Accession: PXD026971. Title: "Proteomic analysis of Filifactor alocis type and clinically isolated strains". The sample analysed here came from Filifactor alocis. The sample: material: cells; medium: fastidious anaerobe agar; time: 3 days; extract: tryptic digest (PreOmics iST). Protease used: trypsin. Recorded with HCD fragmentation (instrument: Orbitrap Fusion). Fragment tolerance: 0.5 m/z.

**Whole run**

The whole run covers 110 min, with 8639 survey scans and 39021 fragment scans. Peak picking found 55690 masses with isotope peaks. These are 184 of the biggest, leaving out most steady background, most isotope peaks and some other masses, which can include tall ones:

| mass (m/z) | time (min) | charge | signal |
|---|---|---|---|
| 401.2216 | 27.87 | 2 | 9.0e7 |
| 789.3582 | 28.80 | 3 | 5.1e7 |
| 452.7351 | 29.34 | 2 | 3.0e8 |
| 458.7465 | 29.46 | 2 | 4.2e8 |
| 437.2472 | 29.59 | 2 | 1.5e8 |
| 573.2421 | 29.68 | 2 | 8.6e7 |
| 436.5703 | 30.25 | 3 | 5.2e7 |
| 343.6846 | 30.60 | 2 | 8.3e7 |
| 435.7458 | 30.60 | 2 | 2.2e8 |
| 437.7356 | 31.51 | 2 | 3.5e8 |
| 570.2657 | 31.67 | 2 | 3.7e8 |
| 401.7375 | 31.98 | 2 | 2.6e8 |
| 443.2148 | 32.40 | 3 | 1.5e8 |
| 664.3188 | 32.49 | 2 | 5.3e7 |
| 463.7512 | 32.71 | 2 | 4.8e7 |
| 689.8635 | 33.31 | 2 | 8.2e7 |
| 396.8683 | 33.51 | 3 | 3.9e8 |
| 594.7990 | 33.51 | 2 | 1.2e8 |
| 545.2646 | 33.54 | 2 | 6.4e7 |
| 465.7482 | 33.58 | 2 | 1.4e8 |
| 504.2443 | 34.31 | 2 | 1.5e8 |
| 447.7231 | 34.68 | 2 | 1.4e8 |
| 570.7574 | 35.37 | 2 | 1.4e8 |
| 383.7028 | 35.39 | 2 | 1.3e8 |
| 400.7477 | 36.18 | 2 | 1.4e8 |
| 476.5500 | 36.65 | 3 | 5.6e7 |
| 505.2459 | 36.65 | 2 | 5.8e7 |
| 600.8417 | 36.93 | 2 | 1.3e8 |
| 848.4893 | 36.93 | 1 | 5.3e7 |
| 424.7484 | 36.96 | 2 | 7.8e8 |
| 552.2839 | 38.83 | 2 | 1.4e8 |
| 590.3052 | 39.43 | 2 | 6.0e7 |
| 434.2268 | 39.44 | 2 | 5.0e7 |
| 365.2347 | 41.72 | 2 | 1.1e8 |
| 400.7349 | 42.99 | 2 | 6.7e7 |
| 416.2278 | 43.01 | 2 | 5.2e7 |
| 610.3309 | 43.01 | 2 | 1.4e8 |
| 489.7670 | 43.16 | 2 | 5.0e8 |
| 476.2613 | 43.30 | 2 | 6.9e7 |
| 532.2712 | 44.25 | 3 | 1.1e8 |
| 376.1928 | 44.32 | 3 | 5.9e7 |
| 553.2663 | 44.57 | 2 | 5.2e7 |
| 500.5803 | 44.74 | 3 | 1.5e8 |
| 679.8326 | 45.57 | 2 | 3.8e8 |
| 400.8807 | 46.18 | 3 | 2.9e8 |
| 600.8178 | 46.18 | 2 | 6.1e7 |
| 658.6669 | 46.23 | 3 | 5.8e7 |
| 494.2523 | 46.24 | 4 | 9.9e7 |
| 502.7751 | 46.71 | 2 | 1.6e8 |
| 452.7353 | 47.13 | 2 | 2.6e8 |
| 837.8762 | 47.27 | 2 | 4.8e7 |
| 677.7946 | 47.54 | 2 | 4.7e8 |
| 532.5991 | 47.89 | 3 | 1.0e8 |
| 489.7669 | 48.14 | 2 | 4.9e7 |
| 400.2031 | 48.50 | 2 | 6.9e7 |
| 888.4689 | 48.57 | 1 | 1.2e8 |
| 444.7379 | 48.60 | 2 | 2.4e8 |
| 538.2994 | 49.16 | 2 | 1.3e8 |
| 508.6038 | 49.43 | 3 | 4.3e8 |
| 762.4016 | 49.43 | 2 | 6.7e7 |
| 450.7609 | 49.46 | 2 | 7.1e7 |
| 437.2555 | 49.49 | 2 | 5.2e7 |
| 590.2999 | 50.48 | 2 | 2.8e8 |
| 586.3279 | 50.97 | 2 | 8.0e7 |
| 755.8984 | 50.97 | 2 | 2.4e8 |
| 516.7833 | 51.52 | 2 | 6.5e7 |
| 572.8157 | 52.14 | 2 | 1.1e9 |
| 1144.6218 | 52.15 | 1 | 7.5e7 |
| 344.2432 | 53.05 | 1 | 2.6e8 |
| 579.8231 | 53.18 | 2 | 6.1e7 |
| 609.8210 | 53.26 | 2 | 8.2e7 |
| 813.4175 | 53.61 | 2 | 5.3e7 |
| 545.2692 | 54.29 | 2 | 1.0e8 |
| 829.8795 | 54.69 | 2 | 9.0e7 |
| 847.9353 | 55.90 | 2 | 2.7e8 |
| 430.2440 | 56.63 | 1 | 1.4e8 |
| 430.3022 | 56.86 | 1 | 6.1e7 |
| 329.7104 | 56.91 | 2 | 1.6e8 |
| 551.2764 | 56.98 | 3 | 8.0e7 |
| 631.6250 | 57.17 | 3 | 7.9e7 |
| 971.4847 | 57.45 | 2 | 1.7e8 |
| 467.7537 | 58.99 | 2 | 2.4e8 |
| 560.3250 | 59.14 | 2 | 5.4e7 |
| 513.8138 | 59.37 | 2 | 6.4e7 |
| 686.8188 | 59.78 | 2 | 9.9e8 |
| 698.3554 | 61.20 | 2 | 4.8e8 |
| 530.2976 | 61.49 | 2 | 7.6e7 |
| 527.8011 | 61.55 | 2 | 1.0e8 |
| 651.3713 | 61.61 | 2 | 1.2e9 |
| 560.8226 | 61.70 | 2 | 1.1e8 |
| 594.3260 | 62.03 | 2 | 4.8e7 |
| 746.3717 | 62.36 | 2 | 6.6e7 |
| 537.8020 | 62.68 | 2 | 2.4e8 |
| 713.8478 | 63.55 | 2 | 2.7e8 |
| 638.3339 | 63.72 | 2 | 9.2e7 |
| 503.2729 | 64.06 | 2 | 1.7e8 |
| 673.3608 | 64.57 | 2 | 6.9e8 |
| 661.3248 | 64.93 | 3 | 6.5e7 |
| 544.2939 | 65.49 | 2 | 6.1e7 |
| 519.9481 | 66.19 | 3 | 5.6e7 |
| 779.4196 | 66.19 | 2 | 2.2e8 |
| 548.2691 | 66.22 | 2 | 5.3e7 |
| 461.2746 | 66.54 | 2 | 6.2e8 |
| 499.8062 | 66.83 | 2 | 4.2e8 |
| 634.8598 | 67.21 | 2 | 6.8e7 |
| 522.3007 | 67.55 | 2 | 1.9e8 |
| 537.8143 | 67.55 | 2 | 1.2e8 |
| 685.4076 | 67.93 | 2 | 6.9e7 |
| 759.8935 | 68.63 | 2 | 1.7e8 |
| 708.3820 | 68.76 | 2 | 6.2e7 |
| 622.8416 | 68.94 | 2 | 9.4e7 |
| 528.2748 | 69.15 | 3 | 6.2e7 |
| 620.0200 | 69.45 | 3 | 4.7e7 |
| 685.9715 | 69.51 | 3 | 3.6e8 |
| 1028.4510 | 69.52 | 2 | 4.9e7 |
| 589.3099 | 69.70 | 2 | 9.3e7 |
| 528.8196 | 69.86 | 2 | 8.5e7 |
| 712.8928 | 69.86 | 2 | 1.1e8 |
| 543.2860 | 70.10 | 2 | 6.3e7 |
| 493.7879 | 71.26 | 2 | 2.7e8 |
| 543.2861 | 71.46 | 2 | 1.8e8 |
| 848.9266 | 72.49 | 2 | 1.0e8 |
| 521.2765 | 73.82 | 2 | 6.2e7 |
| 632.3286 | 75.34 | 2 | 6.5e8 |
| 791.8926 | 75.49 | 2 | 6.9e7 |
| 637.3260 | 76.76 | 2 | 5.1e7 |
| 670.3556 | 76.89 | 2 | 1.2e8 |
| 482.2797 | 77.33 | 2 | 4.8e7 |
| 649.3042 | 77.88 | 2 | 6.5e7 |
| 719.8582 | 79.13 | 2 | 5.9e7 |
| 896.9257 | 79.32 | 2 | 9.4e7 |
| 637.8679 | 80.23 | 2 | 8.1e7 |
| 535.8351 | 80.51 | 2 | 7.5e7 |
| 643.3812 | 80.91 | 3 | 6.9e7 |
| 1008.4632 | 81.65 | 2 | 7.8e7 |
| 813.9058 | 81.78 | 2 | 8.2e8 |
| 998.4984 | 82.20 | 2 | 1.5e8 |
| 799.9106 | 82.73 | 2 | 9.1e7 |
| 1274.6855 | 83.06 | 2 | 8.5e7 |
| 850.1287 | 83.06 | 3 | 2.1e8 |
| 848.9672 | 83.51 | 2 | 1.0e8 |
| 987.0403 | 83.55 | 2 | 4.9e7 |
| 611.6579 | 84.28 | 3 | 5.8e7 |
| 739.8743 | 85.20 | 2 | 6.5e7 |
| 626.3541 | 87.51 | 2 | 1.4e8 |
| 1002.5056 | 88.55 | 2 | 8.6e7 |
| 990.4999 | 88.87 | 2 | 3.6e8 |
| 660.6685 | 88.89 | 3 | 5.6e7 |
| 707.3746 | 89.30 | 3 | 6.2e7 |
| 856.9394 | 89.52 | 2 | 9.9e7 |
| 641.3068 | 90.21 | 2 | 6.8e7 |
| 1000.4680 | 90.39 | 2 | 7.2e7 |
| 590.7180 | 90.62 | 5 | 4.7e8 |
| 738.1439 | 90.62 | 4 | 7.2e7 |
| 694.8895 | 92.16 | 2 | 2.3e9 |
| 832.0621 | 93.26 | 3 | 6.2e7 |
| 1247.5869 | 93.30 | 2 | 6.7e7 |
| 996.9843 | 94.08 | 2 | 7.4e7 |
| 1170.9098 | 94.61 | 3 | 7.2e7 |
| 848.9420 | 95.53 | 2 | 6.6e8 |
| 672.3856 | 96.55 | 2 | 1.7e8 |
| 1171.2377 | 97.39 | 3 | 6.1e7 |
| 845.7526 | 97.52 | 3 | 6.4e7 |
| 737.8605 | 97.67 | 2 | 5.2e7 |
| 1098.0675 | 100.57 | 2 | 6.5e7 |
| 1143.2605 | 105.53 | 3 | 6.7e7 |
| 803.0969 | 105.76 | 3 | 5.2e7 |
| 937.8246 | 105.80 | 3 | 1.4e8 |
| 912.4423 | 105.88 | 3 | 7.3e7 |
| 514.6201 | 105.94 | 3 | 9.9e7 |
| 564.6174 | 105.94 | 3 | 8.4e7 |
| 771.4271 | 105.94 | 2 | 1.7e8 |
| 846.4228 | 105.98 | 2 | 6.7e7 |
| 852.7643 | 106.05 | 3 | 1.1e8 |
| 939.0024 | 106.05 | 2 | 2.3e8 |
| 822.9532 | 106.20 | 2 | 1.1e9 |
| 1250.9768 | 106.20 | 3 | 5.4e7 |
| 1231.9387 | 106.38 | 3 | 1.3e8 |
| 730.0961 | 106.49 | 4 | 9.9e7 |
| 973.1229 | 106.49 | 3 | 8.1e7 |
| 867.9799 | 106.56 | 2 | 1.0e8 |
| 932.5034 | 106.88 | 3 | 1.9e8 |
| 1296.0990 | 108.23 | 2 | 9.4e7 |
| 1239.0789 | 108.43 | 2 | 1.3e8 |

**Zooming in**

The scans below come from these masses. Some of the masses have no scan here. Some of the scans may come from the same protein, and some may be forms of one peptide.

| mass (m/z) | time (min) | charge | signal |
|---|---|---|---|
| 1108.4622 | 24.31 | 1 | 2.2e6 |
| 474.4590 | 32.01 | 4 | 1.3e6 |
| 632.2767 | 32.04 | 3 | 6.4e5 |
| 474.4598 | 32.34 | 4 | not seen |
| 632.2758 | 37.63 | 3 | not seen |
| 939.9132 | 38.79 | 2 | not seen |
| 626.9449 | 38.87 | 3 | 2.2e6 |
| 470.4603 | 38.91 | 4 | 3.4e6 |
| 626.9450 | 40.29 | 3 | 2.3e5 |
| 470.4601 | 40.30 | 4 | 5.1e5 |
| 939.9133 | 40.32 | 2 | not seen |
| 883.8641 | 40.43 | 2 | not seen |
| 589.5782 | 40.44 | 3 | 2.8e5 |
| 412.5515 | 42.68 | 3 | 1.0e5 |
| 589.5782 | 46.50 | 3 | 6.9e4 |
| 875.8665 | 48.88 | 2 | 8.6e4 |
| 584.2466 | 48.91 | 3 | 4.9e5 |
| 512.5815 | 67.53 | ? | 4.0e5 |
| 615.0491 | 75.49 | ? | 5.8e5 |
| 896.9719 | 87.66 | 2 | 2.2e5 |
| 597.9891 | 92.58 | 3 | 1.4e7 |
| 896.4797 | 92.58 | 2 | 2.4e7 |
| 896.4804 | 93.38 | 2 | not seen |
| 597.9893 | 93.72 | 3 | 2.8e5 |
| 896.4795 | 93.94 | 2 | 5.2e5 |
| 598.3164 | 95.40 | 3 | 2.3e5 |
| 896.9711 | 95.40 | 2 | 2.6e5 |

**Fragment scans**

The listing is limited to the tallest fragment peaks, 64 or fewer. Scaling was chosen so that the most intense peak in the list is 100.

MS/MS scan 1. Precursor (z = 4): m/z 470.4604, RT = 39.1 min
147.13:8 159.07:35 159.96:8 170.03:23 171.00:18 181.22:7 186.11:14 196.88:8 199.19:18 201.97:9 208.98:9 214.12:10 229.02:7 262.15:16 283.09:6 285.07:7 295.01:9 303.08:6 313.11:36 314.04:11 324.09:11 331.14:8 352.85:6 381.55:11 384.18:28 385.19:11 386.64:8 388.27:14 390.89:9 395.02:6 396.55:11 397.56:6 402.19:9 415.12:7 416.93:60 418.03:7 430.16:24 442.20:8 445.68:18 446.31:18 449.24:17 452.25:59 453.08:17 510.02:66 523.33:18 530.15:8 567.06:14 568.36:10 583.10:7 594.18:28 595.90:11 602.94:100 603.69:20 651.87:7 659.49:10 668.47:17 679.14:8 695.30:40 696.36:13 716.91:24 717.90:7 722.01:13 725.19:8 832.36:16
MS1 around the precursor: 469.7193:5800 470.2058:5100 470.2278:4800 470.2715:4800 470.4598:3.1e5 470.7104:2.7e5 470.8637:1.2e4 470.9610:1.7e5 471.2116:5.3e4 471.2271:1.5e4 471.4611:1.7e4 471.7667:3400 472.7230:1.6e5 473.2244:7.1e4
Interpretation: ESNVNMWDAHGDGYRK
Posterior probability: 99%
Other contenders: none close
Source protein: Uncharacterized protein (HMPREF0389_00225, D6GRL9)
Peak annotations: y(1) at 147.13, y(4) at 523.33, y(4)++ at 262.15, y(6) at 695.30, y(7) at 832.36, y(7)++ at 416.93, y(8)++ at 452.25, y(9)++ at 510.02, y(10)++ at 602.94, y(11)++ at 668.47, y(12)++ at 725.19, b(3) at 331.14, b(4) at 430.16, y(3)-NH3 at 449.24, b(3)-H2O at 313.11, a(4) or y(10)+++ at 402.19, immonium W at 159.07, y(6) M+1 at 696.36

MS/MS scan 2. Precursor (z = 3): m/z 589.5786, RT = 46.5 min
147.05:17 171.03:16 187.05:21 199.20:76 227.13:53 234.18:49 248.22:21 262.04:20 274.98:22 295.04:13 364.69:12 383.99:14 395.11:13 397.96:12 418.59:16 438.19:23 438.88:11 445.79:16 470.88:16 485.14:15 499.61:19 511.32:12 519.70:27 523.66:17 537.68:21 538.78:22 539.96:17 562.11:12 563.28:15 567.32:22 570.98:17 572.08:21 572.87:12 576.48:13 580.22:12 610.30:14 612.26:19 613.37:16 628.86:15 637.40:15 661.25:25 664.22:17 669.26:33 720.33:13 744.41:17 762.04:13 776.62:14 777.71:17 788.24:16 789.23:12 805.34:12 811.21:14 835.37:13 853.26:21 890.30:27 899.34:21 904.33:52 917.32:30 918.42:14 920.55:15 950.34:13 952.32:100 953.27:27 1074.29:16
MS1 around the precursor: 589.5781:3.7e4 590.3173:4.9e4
Interpretation: ESNVNM(+15.99)WDAHGDGYR
Posterior probability: 98%
Other contenders: none close
Source protein: Uncharacterized protein (HMPREF0389_00225, D6GRL9)
Peak annotations: y(3) at 395.11, y(5) at 567.32, y(8) at 890.30, y(8)++ at 445.79, y(9)++ at 538.78, y(10)++ at 612.26, y(11)++ at 669.26, b(2)-H2O at 199.20

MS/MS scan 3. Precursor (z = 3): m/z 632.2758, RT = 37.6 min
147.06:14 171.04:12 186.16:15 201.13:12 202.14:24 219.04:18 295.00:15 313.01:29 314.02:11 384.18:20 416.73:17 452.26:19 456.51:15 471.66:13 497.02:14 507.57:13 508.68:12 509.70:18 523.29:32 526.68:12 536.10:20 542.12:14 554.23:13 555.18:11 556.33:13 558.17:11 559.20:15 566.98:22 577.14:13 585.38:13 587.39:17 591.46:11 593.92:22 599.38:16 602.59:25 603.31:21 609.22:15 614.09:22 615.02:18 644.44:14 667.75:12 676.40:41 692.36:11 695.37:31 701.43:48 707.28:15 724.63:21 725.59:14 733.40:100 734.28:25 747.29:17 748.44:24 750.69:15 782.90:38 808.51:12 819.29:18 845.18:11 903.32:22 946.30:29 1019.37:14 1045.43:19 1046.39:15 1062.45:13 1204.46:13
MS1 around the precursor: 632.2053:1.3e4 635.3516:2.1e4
Against scan 1, this peptide measures about 15.99 Da heavier. The peaks in common include that scan's y(1), y(4), y(6), y(7)++, y(8)++ and y(9)++. Shifted by that mass, divided by the ion's charge: that scan's y(11)++ to 676.40, y(12)++ to 733.40.
Interpretation: ESNVNM(+15.99)WDAHGDGYRK
Posterior probability: 99%
Other contenders: none close
Source protein: Uncharacterized protein (HMPREF0389_00225, D6GRL9)
Peak annotations: y(1) at 147.06, y(4) at 523.29, y(6) at 695.37, y(7)++ at 416.73, y(8) at 903.32, y(8)++ at 452.26, y(9)++ at 509.70, y(10) at 1204.46, y(11)++ at 676.40, y(12)++ at 733.40, y(13)++ at 782.90, b(8)++ at 497.02, b(3)-H2O at 313.01, b(9)-H2O at 1045.43, b(9)-H2O M+1 at 1046.39

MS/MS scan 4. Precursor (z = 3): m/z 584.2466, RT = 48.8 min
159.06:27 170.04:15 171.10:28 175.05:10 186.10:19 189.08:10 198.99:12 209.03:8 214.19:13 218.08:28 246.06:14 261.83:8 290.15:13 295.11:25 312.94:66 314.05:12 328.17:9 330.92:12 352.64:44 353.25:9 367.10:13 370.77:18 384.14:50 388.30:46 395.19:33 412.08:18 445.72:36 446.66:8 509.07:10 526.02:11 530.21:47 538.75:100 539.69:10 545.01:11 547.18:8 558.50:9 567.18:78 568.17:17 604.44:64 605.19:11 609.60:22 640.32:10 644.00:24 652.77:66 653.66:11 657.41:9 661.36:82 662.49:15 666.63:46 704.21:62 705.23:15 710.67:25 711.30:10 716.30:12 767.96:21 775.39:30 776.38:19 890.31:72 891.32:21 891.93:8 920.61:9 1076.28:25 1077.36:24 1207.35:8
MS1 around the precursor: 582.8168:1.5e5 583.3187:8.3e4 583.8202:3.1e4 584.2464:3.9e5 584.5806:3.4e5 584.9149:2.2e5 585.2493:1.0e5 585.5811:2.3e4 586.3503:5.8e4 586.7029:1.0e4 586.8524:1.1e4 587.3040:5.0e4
Compared with scan 2, this peptide measures about 16.00 Da lighter. Recurring here: that scan's y(3), y(5), y(8), y(8)++ and y(9)++. Moved by the same mass, divided by the ion's charge: scan 2's y(10)++ to 604.44, y(11)++ to 661.36.
Interpretation: ESNVNMWDAHGDGYR
Posterior probability: 99%
Other contenders: none close
Source protein: Uncharacterized protein (HMPREF0389_00225, D6GRL9)
Peak annotations: y(1) at 175.05, y(3) at 395.19, y(5) at 567.18, y(6) at 704.21, y(6)++ at 352.64, y(7) at 775.39, y(7)++ at 388.30, y(8) at 890.31, y(8)++ at 445.72, y(9) at 1076.28, y(9)++ at 538.75, y(10) at 1207.35, y(10)++ at 604.44, y(11)++ at 661.36, y(12)++ at 710.67, y(13)++ at 767.96, b(3) at 330.92, b(2)-H2O at 198.99, b(4)-H2O at 412.08, immonium W at 159.06, y(5) M+1 at 568.17, y(6) M+1 at 705.23, y(7) M+1 at 776.38, y(8) M+1 at 891.32

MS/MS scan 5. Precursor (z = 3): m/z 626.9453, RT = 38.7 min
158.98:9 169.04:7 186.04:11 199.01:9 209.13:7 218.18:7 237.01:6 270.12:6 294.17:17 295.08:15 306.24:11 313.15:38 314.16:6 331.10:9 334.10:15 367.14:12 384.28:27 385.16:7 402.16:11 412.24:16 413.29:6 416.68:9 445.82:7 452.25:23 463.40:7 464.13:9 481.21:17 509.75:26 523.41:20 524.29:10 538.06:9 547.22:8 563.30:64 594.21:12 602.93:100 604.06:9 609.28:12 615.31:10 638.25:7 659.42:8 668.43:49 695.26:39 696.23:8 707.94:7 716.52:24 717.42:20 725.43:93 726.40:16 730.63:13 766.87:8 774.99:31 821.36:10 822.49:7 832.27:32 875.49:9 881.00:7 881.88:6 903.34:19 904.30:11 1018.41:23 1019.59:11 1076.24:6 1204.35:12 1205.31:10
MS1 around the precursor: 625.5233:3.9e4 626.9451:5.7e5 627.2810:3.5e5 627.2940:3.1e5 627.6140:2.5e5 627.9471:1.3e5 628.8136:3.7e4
Same neutral mass as scan 1, in a different charge state and at about the same time. The peaks in common include scan 1's y(6), y(7), y(7)++, y(8)++, y(9)++, y(10)++, y(11)++ and y(12)++.
Interpretation: ESNVNMWDAHGDGYRK
Posterior probability: 99%
Other contenders: none close
Source protein: Uncharacterized protein (HMPREF0389_00225, D6GRL9)
Peak annotations: y(5) at 638.25, y(6) at 695.26, y(7) at 832.27, y(7)++ at 416.68, y(8) at 903.34, y(8)++ at 452.25, y(9) at 1018.41, y(9)++ at 509.75, y(10) at 1204.35, y(10)++ at 602.93, y(11)++ at 668.43, y(11)+++ at 445.82, y(12)++ at 725.43, y(13)++ at 774.99, y(15)++ at 875.49, b(3) at 331.10, y(11)-H2O++ at 659.42, b(2)-H2O at 199.01, a(4) or y(10)+++ at 402.16, immonium W at 158.98, y(6) M+1 at 696.23, y(8) M+1 at 904.30, y(9) M+1 at 1019.59, y(10) M+1 at 1205.31

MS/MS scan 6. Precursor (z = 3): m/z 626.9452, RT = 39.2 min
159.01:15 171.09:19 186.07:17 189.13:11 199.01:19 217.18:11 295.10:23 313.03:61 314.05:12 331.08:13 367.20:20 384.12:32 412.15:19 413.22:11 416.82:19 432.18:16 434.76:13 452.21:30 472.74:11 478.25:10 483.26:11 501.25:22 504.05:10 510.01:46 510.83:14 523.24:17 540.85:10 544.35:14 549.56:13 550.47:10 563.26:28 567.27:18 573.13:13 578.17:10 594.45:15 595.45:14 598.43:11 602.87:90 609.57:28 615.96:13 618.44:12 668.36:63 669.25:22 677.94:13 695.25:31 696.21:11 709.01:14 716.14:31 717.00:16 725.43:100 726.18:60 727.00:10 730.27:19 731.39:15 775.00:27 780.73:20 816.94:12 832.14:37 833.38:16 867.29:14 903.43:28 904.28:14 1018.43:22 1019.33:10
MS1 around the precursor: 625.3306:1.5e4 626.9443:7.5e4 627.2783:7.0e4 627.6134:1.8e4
The same precursor as scan 5 and at about the same time. The peaks in common include that scan's y(8), y(8)++, y(9), y(9)++, y(10)++, y(11)++, y(12)++ and y(13)++.
Interpretation: ESNVNMWDAHGDGYRK
Posterior probability: 99%
Other contenders: none close
Source protein: Uncharacterized protein (HMPREF0389_00225, D6GRL9)
Peak annotations: y(4) at 523.24, y(6) at 695.25, y(7)++ at 416.82, y(8) at 903.43, y(8)++ at 452.21, y(9) at 1018.43, y(9)++ at 510.01, y(10)++ at 602.87, y(11)++ at 668.36, y(12)++ at 725.43, y(13)++ at 775.00, b(2) at 217.18, b(3) at 331.08, b(5) at 544.35, b(2)-H2O at 199.01, b(3)-H2O at 313.03, b(4)-H2O at 412.15, a(2) at 189.13, y(14)++ or y(7) at 832.14, immonium W at 159.01, y(6) M+1 at 696.21, y(8) M+1 at 904.28, y(9) M+1 at 1019.33

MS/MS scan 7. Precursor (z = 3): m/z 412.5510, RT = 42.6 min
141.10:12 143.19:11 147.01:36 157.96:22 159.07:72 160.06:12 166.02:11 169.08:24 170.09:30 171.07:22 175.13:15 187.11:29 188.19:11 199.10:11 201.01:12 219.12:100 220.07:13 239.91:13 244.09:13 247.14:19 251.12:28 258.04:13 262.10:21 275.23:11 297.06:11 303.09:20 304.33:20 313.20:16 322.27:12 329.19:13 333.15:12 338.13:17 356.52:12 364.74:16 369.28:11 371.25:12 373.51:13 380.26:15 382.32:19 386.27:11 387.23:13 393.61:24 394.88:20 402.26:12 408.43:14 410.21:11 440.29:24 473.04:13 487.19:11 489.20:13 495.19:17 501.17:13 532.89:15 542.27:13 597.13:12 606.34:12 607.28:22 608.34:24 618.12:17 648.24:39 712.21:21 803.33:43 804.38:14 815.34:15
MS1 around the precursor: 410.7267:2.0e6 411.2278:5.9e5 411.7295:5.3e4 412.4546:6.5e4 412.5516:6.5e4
Interpretation: FVWGKEQVDK
Posterior probability: 98%
Other contenders: none close
Source protein: Uncharacterized protein (HMPREF0389_00225, D6GRL9)
Peak annotations: y(1) at 147.01, y(2) at 262.10, y(4) at 489.20, y(7) at 803.33, y(7)++ at 402.26, y(8)++ at 495.19, b(2) at 247.14, a(2) at 219.12, y(5) or b(5) at 618.12, immonium W at 159.07, y(7) M+1 at 804.38

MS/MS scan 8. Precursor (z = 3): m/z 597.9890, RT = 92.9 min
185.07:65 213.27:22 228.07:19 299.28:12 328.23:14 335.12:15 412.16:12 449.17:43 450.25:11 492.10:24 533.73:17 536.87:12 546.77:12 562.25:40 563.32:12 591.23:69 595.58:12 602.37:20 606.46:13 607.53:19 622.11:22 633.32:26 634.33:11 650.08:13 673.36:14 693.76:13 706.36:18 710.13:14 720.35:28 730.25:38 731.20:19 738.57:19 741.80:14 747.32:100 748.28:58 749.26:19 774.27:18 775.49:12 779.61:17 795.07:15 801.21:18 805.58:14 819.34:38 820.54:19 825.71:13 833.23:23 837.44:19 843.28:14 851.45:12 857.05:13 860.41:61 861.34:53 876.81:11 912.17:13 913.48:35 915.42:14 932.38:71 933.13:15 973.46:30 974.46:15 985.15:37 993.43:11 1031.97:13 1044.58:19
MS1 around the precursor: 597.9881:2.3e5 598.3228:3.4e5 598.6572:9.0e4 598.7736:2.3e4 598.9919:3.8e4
Interpretation: VIDASDFAIINAINSTK
Posterior probability: 99%
Other contenders: none close
Source protein: Uncharacterized protein (HMPREF0389_00225, D6GRL9)
Peak annotations: y(3) at 335.12, y(4) at 449.17, y(5) at 562.25, y(6) at 633.32, y(7) at 747.32, y(8) at 860.41, y(9) at 973.46, y(10) at 1044.58, b(3) at 328.23, b(8) at 819.34, b(9) at 932.38, b(7)-H2O at 730.25, a(2) at 185.07, b(14)-H2O++ or a(7) at 720.35, y(4) M+1 at 450.25, y(5) M+1 at 563.32, y(6) M+1 at 634.33, b(7)-H2O M+1 at 731.20, y(9) M+1 at 974.46

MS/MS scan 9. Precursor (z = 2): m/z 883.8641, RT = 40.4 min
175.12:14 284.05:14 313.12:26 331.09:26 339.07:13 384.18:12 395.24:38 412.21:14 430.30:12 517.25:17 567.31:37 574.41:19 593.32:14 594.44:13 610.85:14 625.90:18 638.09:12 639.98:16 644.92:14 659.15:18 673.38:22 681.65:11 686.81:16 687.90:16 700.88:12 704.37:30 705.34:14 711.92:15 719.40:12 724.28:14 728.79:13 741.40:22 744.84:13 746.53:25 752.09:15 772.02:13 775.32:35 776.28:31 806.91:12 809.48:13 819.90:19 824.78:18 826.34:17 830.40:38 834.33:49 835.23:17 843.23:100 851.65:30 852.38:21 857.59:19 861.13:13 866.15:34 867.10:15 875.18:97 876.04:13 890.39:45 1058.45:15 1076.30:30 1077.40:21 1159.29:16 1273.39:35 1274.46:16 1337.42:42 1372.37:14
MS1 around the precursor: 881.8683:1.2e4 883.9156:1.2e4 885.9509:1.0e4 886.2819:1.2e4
Same neutral mass as scan 2, in a different charge state, but 6 min earlier. Shared peaks include scan 2's y(3), y(5) and y(8).
Interpretation: ESNVNM(+15.99)WDAHGDGYR
Posterior probability: 99%
Other contenders: none close
Source protein: Uncharacterized protein (HMPREF0389_00225, D6GRL9)
Peak annotations: y(1) at 175.12, y(3) at 395.24, y(5) at 567.31, y(6) at 704.37, y(7) at 775.32, y(8) at 890.39, y(9) at 1076.30, y(11) at 1337.42, b(3) at 331.09, b(4) at 430.30, b(12) at 1372.37, y(9)-H2O at 1058.45, b(3)-H2O at 313.12, b(4)-H2O at 412.21, b(6)-H2O at 673.38, precursor-H2O++ at 875.18, y(6) M+1 at 705.34, y(9) M+1 at 1077.40

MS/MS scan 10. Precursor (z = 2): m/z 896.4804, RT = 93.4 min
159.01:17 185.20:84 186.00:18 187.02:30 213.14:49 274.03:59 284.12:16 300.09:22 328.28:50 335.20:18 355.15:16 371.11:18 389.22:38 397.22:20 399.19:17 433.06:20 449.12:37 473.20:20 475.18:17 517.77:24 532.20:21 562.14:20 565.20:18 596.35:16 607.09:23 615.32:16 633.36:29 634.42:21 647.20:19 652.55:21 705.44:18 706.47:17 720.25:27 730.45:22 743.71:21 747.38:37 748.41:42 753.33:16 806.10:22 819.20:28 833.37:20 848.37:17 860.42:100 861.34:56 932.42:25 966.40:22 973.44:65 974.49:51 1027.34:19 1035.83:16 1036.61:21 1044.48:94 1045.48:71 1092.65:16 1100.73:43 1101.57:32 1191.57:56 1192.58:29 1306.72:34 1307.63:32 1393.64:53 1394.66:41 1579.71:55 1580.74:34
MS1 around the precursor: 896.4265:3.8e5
The same neutral mass as scan 8, in a different charge state. The peaks in common include that scan's y(3), y(4), y(5), y(6), y(7), y(8), y(9) and y(10).
Interpretation: VIDASDFAIINAINSTK
Posterior probability: 99%
Other contenders: none close
Source protein: Uncharacterized protein (HMPREF0389_00225, D6GRL9)
Peak annotations: y(3) at 335.20, y(4) at 449.12, y(5) at 562.14, y(6) at 633.36, y(7) at 747.38, y(8) at 860.42, y(9) at 973.44, y(10) at 1044.48, y(11) at 1191.57, y(11)++ at 596.35, y(12) at 1306.72, y(13) at 1393.64, y(15) at 1579.71, b(2) at 213.14, b(3) at 328.28, b(4) at 399.19, b(7) at 748.41, b(8) at 819.20, b(9) at 932.42, y(6)-H2O at 615.32, a(2) at 185.20, a(3) at 300.09, a(4) at 371.11, a(7) at 720.25, y(8) M+1 at 861.34, y(9) M+1 at 974.49, y(11) M+1 at 1192.58, y(12) M+1 at 1307.63, y(13) M+1 at 1394.66, y(15) M+1 at 1580.74

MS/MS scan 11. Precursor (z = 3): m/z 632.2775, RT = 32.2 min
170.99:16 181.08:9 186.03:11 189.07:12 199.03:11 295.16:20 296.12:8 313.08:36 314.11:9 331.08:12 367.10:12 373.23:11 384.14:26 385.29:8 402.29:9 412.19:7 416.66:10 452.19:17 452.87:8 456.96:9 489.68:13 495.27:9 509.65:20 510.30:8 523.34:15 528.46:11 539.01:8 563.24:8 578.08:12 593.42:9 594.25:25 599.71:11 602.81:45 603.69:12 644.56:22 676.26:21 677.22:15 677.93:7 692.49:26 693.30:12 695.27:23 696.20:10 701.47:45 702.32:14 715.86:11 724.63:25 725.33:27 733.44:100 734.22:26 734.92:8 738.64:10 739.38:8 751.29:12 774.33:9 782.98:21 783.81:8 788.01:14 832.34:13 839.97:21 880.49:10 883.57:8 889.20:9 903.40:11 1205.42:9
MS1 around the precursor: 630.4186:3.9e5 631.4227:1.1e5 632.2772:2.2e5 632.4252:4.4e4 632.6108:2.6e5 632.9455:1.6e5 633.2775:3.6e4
The same precursor as scan 3, but 5 min earlier. Recurring here: scan 3's y(6), y(7)++, y(8), y(8)++, y(9)++, y(11)++, y(12)++ and y(13)++.
Interpretation: ESNVNM(+15.99)WDAHGDGYRK
Posterior probability: 99%
Other contenders: none close
Source protein: Uncharacterized protein (HMPREF0389_00225, D6GRL9)
Peak annotations: y(4) at 523.34, y(6) at 695.27, y(7) at 832.34, y(7)++ at 416.66, y(8) at 903.40, y(8)++ at 452.19, y(9)++ at 509.65, y(10)++ at 602.81, y(11)++ at 676.26, y(12)++ at 733.44, y(13)++ at 782.98, y(14)++ at 839.97, y(15)++ at 883.57, b(3) at 331.08, b(2)-H2O at 199.03, b(3)-H2O at 313.08, b(4)-H2O at 412.19, b(12)-H2O++ at 677.93, a(2) at 189.07, y(10)+++ or a(4) at 402.29, y(6) M+1 at 696.20

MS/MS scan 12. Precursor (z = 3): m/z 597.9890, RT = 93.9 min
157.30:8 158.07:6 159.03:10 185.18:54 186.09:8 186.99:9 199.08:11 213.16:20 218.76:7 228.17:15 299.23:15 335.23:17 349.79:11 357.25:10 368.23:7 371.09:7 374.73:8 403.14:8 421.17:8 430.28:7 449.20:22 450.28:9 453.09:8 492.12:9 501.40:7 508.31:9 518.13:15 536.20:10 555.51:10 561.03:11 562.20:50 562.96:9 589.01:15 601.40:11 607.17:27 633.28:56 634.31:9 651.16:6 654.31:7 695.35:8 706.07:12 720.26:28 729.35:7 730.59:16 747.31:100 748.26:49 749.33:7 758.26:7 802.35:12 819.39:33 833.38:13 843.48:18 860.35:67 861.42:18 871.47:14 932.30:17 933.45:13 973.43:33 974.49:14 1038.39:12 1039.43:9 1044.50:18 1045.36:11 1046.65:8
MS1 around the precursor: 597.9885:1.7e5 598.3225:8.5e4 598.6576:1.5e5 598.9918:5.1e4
Same precursor as scan 8. Shared peaks include scan 8's y(3), y(4), y(5), y(6), y(7), y(8), y(9) and y(10).
Interpretation: VIDASDFAIINAINSTK
Posterior probability: 99%
Other contenders: none close
Source protein: Uncharacterized protein (HMPREF0389_00225, D6GRL9)
Peak annotations: y(3) at 335.23, y(4) at 449.20, y(5) at 562.20, y(6) at 633.28, y(7) at 747.31, y(8) at 860.35, y(9) at 973.43, y(10) at 1044.50, y(12)++ at 654.31, b(2) at 213.16, b(8) at 819.39, b(9) at 932.30, a(2) at 185.18, a(4) at 371.09, b(14)-H2O++ or a(7) at 720.26, y(4) M+1 at 450.28, y(6) M+1 at 634.31, y(8) M+1 at 861.42, y(9) M+1 at 974.49

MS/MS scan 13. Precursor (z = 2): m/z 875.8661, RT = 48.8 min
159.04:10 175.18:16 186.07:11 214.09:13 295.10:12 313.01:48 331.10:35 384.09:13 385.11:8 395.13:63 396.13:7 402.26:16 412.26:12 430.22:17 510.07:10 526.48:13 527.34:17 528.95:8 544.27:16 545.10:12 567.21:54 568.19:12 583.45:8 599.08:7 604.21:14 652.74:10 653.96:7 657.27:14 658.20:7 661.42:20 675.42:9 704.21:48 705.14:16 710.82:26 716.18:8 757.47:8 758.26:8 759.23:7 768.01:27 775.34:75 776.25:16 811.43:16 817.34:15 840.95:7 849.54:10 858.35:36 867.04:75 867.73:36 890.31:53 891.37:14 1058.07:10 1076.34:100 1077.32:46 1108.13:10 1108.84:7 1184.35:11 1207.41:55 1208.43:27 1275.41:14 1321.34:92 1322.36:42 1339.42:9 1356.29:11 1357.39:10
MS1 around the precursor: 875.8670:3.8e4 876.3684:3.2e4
Same neutral mass as scan 4, in a different charge state and at about the same time. The peaks in common include that scan's y(7), y(8), y(9), y(10), y(10)++, y(11)++, y(12)++ and y(13)++.
Interpretation: ESNVNMWDAHGDGYR
Posterior probability: 99%
Other contenders: none close
Source protein: Uncharacterized protein (HMPREF0389_00225, D6GRL9)
Peak annotations: y(1) at 175.18, y(3) at 395.13, y(4) at 510.07, y(5) at 567.21, y(6) at 704.21, y(7) at 775.34, y(8) at 890.31, y(9) at 1076.34, y(10) at 1207.41, y(10)++ at 604.21, y(11) at 1321.34, y(11)++ at 661.42, y(12)++ at 710.82, y(13)++ at 768.01, y(14)++ at 811.43, b(3) at 331.10, b(4) at 430.22, b(5) at 544.27, b(10) at 1184.35, y(7)-H2O at 757.47, y(7)-NH3 at 758.26, b(3)-H2O at 313.01, b(4)-H2O at 412.26, b(6)-H2O at 657.27, b(12)-NH3 at 1339.42, precursor-H2O++ at 867.04, precursor-NH3++ at 867.73, immonium W at 159.04, y(3) M+1 at 396.13, y(5) M+1 at 568.19, y(6) M+1 at 705.14, y(7) M+1 at 776.25, y(8) M+1 at 891.37, y(9) M+1 at 1077.32, y(10) M+1 at 1208.43, y(11) M+1 at 1322.36

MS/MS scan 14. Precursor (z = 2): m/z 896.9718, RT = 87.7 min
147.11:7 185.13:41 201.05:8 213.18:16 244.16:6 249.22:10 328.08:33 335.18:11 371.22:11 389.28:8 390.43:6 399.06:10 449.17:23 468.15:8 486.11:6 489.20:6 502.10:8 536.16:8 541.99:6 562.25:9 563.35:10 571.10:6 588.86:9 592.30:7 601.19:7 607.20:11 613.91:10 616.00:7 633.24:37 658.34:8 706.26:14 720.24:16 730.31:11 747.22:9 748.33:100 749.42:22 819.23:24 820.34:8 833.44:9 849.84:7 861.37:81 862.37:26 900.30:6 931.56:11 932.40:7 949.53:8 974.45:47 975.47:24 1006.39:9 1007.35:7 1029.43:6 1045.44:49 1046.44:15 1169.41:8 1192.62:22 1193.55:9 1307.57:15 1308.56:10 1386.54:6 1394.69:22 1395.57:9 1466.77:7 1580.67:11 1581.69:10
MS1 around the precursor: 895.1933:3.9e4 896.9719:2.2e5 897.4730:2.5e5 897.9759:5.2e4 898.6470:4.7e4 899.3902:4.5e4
Relative to scan 10, the neutral mass is about 0.98 Da heavier. Recurring here: that scan's b(3), b(4), b(8), b(9), y(3), y(4), y(5) and y(6).
Interpretation: VIDASDFAIIN(+0.98)AINSTK
Posterior probability: 98%
Other contenders: none close
Source protein: Uncharacterized protein (HMPREF0389_00225, D6GRL9)
Peak annotations: y(1) at 147.11, y(3) at 335.18, y(4) at 449.17, y(5) at 562.25, y(6) at 633.24, y(7) at 748.33, y(8) at 861.37, y(9) at 974.45, y(11) at 1192.62, y(12) at 1307.57, y(13) at 1394.69, y(15) at 1580.67, b(2) at 213.18, b(3) at 328.08, b(4) at 399.06, b(5) at 486.11, b(6) at 601.19, b(8) at 819.23, b(9) at 932.40, b(5)-H2O at 468.15, a(2) at 185.13, a(4) at 371.22, a(7) at 720.24, y(7)-H2O or b(7)-H2O at 730.31, y(10) or b(10) at 1045.44, y(7) M+1 at 749.42, b(8) M+1 at 820.34, y(8) M+1 at 862.37, y(9) M+1 at 975.47, y(11) M+1 at 1193.55, y(12) M+1 at 1308.56, y(13) M+1 at 1395.57, y(15) M+1 at 1581.69

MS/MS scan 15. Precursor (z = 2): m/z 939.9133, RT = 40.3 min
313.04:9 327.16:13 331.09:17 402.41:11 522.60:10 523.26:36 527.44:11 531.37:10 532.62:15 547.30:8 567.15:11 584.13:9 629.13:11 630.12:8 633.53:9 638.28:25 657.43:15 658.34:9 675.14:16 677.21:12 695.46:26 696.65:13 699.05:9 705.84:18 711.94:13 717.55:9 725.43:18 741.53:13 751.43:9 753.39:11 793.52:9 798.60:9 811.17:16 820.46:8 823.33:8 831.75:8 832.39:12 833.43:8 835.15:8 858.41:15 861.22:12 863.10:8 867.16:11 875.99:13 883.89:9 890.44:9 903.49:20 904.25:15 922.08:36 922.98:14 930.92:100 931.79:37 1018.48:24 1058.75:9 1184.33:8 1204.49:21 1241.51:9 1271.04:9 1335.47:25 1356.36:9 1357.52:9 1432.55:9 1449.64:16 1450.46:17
Same neutral mass as scan 1, at another charge. Shared peaks include scan 1's b(3), y(4), y(6), y(7) and y(12)++.
Interpretation: ESNVNMWDAHGDGYRK
Posterior probability: 99%
Other contenders: none close
Source protein: Uncharacterized protein (HMPREF0389_00225, D6GRL9)
Peak annotations: y(4) at 523.26, y(5) at 638.28, y(6) at 695.46, y(7) at 832.39, y(8) at 903.49, y(9) at 1018.48, y(10) at 1204.49, y(11) at 1335.47, y(12) at 1449.64, y(12)++ at 725.43, y(14)++ at 831.75, b(3) at 331.09, b(6) at 675.14, b(7) at 861.22, b(10) at 1184.33, b(11) at 1241.51, b(12) at 1356.36, y(12)-NH3 at 1432.55, b(3)-H2O at 313.04, precursor-H2O++ at 930.92, y(6) M+1 at 696.65, y(7) M+1 at 833.43, b(12) M+1 at 1357.52, y(12) M+1 at 1450.46

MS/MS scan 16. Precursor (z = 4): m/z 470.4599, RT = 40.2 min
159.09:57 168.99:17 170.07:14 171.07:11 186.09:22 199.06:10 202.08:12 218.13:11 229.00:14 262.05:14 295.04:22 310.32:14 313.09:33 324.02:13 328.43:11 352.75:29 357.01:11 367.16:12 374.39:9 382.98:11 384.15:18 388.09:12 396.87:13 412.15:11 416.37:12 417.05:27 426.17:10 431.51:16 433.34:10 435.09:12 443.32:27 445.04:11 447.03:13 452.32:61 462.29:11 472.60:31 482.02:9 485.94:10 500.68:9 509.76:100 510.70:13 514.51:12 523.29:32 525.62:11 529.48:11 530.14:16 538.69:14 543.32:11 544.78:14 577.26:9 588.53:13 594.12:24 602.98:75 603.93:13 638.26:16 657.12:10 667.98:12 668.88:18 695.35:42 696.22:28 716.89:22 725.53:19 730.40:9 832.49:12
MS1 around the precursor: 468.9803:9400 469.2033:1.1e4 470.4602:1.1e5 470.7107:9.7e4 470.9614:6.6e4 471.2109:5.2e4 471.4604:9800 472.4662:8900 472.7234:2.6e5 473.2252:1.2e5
Same neutral mass as scan 15, at another charge and at about the same time. Recurring here: scan 15's y(4), y(5), y(6), y(7) and y(12)++.
Interpretation: ESNVNMWDAHGDGYRK
Posterior probability: 99%
Other contenders: none close
Source protein: Uncharacterized protein (HMPREF0389_00225, D6GRL9)
Peak annotations: y(4) at 523.29, y(5) at 638.26, y(6) at 695.35, y(7) at 832.49, y(8)++ at 452.32, y(9)++ at 509.76, y(10)++ at 602.98, y(12)++ at 725.53, b(2)-H2O at 199.06, b(3)-H2O at 313.09, b(4)-H2O at 412.15, immonium W at 159.09

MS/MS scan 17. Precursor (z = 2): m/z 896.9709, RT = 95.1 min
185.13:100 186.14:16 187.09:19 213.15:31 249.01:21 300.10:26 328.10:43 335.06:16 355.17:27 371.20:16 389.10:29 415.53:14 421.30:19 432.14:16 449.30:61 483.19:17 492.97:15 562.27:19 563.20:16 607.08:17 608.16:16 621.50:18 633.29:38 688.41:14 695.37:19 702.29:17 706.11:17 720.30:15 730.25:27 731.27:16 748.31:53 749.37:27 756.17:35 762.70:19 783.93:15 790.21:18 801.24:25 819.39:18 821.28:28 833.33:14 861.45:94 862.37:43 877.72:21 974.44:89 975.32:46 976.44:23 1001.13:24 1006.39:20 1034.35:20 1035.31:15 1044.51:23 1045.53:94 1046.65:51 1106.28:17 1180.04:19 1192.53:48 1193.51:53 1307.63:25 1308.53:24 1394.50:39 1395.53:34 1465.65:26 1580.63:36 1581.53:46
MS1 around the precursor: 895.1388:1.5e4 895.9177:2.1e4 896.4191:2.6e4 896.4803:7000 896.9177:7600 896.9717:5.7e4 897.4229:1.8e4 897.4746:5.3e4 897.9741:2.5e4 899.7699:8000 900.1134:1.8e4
Same precursor as scan 14, but 7 min later. Shared peaks include scan 14's y(5), y(6), y(8), y(9), y(11), y(12), y(13) and y(15).
Interpretation: VIDASDFAIIN(+0.98)AINSTK
Posterior probability: 98%
Other contenders: none close
Source protein: Uncharacterized protein (HMPREF0389_00225, D6GRL9)
Peak annotations: y(3) at 335.06, y(4) at 449.30, y(5) at 562.27, y(6) at 633.29, y(8) at 861.45, y(9) at 974.44, y(10) at 1045.53, y(11) at 1192.53, y(12) at 1307.63, y(13) at 1394.50, y(14) at 1465.65, y(15) at 1580.63, b(2) at 213.15, b(3) at 328.10, b(8) at 819.39, y(4)-NH3 at 432.14, b(7)-H2O at 730.25, b(8)-H2O at 801.24, a(2) at 185.13, a(3) at 300.10, a(4) at 371.20, a(7) at 720.30, y(7) or b(7) at 748.31, y(8) M+1 at 862.37, y(9) M+1 at 975.32, y(10) M+1 at 1046.65, y(12) M+1 at 1308.53, y(13) M+1 at 1395.53

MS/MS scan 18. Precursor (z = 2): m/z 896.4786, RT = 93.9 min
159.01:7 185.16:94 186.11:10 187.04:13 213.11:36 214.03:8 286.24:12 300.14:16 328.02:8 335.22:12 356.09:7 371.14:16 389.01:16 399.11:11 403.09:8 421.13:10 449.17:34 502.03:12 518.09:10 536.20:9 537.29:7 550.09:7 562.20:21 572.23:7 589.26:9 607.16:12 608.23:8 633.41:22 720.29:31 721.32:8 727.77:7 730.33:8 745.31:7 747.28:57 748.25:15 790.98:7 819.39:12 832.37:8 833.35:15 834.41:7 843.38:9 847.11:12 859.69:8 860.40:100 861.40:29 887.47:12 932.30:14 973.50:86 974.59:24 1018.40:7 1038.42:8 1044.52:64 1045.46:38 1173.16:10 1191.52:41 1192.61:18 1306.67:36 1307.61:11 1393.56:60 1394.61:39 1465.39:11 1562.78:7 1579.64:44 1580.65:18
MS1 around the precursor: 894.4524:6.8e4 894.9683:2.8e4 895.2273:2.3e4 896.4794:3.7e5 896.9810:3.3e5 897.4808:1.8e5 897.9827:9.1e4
The same neutral mass as scan 8, in a different charge state. Recurring here: scan 8's y(3), y(4), y(5), y(6), y(7), y(8), y(9) and y(10).
Interpretation: VIDASDFAIINAINSTK
Posterior probability: 99%
Other contenders: none close
Source protein: Uncharacterized protein (HMPREF0389_00225, D6GRL9)
Peak annotations: y(3) at 335.22, y(4) at 449.17, y(5) at 562.20, y(6) at 633.41, y(7) at 747.28, y(8) at 860.40, y(9) at 973.50, y(10) at 1044.52, y(11) at 1191.52, y(12) at 1306.67, y(13) at 1393.56, y(15) at 1579.64, y(16)++ at 847.11, b(2) at 213.11, b(3) at 328.02, b(4) at 399.11, b(7) at 748.25, b(8) at 819.39, b(9) at 932.30, y(8)-NH3 at 843.38, y(15)-NH3 at 1562.78, a(2) at 185.16, a(3) at 300.14, a(4) at 371.14, a(7) at 720.29, y(7)-NH3 or b(7)-H2O at 730.33, precursor-H2O++ at 887.47, y(8) M+1 at 861.40, y(9) M+1 at 974.59, y(11) M+1 at 1192.61, y(12) M+1 at 1307.61, y(13) M+1 at 1394.61, y(15) M+1 at 1580.65

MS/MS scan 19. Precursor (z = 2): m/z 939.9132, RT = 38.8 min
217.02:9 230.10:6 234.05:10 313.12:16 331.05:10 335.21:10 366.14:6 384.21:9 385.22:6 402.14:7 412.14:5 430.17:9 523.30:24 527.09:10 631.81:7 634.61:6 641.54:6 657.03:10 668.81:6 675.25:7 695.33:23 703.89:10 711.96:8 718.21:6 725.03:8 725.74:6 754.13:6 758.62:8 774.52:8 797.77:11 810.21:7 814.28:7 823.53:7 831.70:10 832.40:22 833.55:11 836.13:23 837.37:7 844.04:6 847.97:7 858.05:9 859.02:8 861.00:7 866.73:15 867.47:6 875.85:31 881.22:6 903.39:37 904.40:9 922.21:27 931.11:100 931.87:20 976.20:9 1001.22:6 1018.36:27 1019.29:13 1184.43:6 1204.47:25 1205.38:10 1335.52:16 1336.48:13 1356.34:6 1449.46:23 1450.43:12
Same precursor as scan 15, but 2 min earlier. The peaks in common include scan 15's y(4), y(6), y(7), y(8), y(9), y(10), y(11) and y(12).
Interpretation: ESNVNMWDAHGDGYRK
Posterior probability: 99%
Other contenders: none close
Source protein: Uncharacterized protein (HMPREF0389_00225, D6GRL9)
Peak annotations: y(4) at 523.30, y(6) at 695.33, y(7) at 832.40, y(8) at 903.39, y(9) at 1018.36, y(10) at 1204.47, y(11) at 1335.52, y(12) at 1449.46, y(15)++ at 875.85, b(2) at 217.02, b(3) at 331.05, b(4) at 430.17, b(6) at 675.25, b(8) at 976.20, b(10) at 1184.43, b(12) at 1356.34, y(7)-H2O at 814.28, b(3)-H2O at 313.12, b(4)-H2O at 412.14, b(5)-NH3 at 527.09, a(4) at 402.14, precursor-H2O++ at 931.11, y(7) M+1 at 833.55, y(8) M+1 at 904.40, y(9) M+1 at 1019.29, y(10) M+1 at 1205.38, y(11) M+1 at 1336.48, y(12) M+1 at 1450.43

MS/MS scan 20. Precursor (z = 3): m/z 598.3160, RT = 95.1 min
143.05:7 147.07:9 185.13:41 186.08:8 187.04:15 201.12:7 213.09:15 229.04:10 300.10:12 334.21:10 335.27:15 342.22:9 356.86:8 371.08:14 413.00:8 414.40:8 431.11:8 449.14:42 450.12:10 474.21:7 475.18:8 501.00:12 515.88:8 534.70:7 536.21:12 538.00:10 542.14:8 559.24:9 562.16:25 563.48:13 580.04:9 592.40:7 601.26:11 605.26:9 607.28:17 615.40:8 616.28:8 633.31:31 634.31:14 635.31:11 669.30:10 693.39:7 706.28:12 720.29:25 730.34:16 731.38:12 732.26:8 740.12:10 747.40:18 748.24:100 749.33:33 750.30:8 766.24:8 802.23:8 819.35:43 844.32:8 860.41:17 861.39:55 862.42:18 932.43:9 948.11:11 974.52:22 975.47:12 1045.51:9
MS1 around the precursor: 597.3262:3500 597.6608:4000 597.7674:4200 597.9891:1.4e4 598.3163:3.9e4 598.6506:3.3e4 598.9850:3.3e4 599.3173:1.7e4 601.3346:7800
Same neutral mass as scan 17, in a different charge state and at about the same time. Recurring here: that scan's b(2), b(8), y(3), y(4), y(5), y(6), y(8) and y(9).
Interpretation: VIDASDFAIIN(+0.98)AINSTK
Posterior probability: 55%
Other contenders: VIDASDFAIINAIN(+0.98)STK, probability 35%
The doubt is over which residue is modified.
Source protein: Uncharacterized protein (HMPREF0389_00225, D6GRL9)
Peak annotations under the best match: y(1) at 147.07, y(3) at 335.27, y(4) at 449.14, y(5) at 562.16, y(6) at 633.31, y(8) at 861.39, y(9) at 974.52, b(2) at 213.09, b(6) at 601.26, b(8) at 819.35, b(9) at 932.43, y(6)-H2O at 615.40, b(12)-H2O++ at 607.28, a(2) at 185.13, a(3) at 300.10, a(7) at 720.29, b(7) or y(7) at 748.24, y(10) or b(10) at 1045.51, precursor-H2O+++ at 592.40, y(4) M+1 at 450.12, y(6) M+1 at 634.31, y(8) M+1 at 862.42, y(9) M+1 at 975.47

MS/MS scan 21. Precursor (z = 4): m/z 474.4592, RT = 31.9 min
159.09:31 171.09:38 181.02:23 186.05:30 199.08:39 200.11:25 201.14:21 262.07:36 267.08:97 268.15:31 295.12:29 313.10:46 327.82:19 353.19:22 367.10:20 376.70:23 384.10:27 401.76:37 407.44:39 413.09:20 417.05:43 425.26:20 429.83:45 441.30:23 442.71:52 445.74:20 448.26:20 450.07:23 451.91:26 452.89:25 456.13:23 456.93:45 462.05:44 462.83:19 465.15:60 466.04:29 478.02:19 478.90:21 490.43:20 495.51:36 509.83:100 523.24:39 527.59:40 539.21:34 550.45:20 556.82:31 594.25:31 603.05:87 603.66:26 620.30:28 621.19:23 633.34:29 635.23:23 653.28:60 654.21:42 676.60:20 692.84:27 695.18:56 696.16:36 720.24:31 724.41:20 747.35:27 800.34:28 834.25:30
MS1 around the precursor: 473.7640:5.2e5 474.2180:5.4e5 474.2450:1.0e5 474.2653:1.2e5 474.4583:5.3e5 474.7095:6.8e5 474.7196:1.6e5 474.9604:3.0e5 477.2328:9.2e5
Same neutral mass as scan 3, at another charge, but 6 min earlier. The peaks in common include that scan's y(4), y(6), y(9)++ and y(11)++.
Interpretation: ESNVNM(+15.99)WDAHGDGYRK
Posterior probability: 99%
Other contenders: none close
Source protein: Uncharacterized protein (HMPREF0389_00225, D6GRL9)
Peak annotations: y(4) at 523.24, y(6) at 695.18, y(9)++ at 509.83, y(10)++ at 603.05, y(11)++ at 676.60, b(4)-NH3 at 413.09, b(11)-H2O++ or y(5)-H2O at 620.30, immonium W at 159.09

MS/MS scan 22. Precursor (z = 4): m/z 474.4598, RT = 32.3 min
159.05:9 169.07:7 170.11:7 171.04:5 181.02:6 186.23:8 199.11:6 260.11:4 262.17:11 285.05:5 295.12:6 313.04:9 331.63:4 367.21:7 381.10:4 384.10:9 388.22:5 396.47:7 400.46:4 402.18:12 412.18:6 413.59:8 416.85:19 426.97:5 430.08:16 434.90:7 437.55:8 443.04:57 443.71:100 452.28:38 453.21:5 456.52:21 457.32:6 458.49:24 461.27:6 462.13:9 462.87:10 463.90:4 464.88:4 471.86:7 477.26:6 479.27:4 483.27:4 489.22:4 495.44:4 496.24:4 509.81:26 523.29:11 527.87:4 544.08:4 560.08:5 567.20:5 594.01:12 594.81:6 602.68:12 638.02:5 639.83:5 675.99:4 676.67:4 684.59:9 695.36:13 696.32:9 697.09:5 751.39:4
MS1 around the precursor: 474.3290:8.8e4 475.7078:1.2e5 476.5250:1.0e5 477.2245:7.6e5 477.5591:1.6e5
Same neutral mass as scan 11, at another charge and at about the same time. The peaks in common include scan 11's y(4), y(6), y(7)++, y(8)++, y(9)++ and y(10)++.
Interpretation: ESNVNM(+15.99)WDAHGDGYRK
Posterior probability: 99%
Other contenders: none close
Source protein: Uncharacterized protein (HMPREF0389_00225, D6GRL9)
Peak annotations: y(4) at 523.29, y(4)++ at 262.17, y(6) at 695.36, y(7)++ at 416.85, y(8)++ at 452.28, y(9)++ at 509.81, y(10)++ at 602.68, b(4) at 430.08, b(5) at 544.08, y(10)-H2O++ at 594.01, b(2)-H2O at 199.11, b(3)-H2O at 313.04, b(4)-H2O at 412.18, a(4) or y(10)+++ at 402.18, y(8)-NH3++ or y(8)-H2O++ at 443.71, immonium W at 159.05

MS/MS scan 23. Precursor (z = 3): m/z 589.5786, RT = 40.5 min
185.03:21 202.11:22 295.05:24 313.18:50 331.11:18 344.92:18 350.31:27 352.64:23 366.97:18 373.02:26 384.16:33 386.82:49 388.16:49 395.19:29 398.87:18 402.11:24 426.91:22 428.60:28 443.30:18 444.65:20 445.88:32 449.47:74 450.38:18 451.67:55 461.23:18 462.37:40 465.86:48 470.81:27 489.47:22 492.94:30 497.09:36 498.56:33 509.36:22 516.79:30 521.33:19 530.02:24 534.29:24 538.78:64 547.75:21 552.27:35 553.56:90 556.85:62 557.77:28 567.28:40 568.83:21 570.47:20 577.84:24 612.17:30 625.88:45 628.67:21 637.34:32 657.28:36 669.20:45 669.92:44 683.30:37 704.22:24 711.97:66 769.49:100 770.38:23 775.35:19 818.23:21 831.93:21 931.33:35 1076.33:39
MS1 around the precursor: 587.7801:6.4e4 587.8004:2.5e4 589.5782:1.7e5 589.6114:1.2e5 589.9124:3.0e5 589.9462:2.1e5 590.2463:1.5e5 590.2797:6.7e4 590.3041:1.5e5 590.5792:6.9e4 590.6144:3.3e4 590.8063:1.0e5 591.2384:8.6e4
The same precursor as scan 2, but 6 min earlier. Recurring here: that scan's y(3), y(5), y(8)++, y(9)++, y(10)++ and y(11)++.
Interpretation: ESNVNM(+15.99)WDAHGDGYR
Posterior probability: 99%
Other contenders: none close
Source protein: Uncharacterized protein (HMPREF0389_00225, D6GRL9)
Peak annotations: y(3) at 395.19, y(5) at 567.28, y(6) at 704.22, y(6)++ at 352.64, y(7) at 775.35, y(7)++ at 388.16, y(8)++ at 445.88, y(9) at 1076.33, y(9)++ at 538.78, y(10)++ at 612.17, y(11)++ at 669.20, b(3) at 331.11, b(8)++ at 497.09

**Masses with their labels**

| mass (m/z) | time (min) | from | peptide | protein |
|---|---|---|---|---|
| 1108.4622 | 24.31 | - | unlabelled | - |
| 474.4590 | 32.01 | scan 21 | ESNVNM(+15.99)WDAHGDGYRK | Uncharacterized protein (D6GRL9) |
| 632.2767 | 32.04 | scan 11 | ESNVNM(+15.99)WDAHGDGYRK | Uncharacterized protein (D6GRL9) |
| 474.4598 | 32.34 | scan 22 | ESNVNM(+15.99)WDAHGDGYRK | Uncharacterized protein (D6GRL9) |
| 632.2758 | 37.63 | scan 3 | ESNVNM(+15.99)WDAHGDGYRK | Uncharacterized protein (D6GRL9) |
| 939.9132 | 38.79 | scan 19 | ESNVNMWDAHGDGYRK | Uncharacterized protein (D6GRL9) |
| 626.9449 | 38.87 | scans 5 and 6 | ESNVNMWDAHGDGYRK | Uncharacterized protein (D6GRL9) |
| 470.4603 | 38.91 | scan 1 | ESNVNMWDAHGDGYRK | Uncharacterized protein (D6GRL9) |
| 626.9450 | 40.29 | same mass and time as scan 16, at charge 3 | ESNVNMWDAHGDGYRK | Uncharacterized protein (D6GRL9) |
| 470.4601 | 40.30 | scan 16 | ESNVNMWDAHGDGYRK | Uncharacterized protein (D6GRL9) |
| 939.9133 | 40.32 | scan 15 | ESNVNMWDAHGDGYRK | Uncharacterized protein (D6GRL9) |
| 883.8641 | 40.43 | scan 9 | ESNVNM(+15.99)WDAHGDGYR | Uncharacterized protein (D6GRL9) |
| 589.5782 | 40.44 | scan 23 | ESNVNM(+15.99)WDAHGDGYR | Uncharacterized protein (D6GRL9) |
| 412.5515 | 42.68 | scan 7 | FVWGKEQVDK | Uncharacterized protein (D6GRL9) |
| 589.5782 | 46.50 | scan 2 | ESNVNM(+15.99)WDAHGDGYR | Uncharacterized protein (D6GRL9) |
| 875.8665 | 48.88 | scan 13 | ESNVNMWDAHGDGYR | Uncharacterized protein (D6GRL9) |
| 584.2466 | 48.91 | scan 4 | ESNVNMWDAHGDGYR | Uncharacterized protein (D6GRL9) |
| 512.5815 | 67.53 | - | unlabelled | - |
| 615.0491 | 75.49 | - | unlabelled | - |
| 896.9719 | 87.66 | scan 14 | VIDASDFAIIN(+0.98)AINSTK | Uncharacterized protein (D6GRL9) |
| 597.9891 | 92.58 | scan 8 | VIDASDFAIINAINSTK | Uncharacterized protein (D6GRL9) |
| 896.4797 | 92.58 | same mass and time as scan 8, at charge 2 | VIDASDFAIINAINSTK | Uncharacterized protein (D6GRL9) |
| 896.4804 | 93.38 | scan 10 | VIDASDFAIINAINSTK | Uncharacterized protein (D6GRL9) |
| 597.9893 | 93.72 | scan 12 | VIDASDFAIINAINSTK | Uncharacterized protein (D6GRL9) |
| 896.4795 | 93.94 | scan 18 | VIDASDFAIINAINSTK | Uncharacterized protein (D6GRL9) |
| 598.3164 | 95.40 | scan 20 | VIDASDFAIIN(+0.98)AINSTK (site uncertain) | Uncharacterized protein (D6GRL9) |
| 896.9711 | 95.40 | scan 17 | VIDASDFAIIN(+0.98)AINSTK | Uncharacterized protein (D6GRL9) |

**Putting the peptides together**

- Scans 1, 2, 3, 4, 5, 6, 7, 8, 9, 10, 11, 12, 13, 14, 15, 16, 17, 18, 19, 20, 21, 22 and 23: 4 peptides of Uncharacterized protein (HMPREF0389_00225, D6GRL9). These scans cover residues 184-209 and 216-232 of its 405 residues.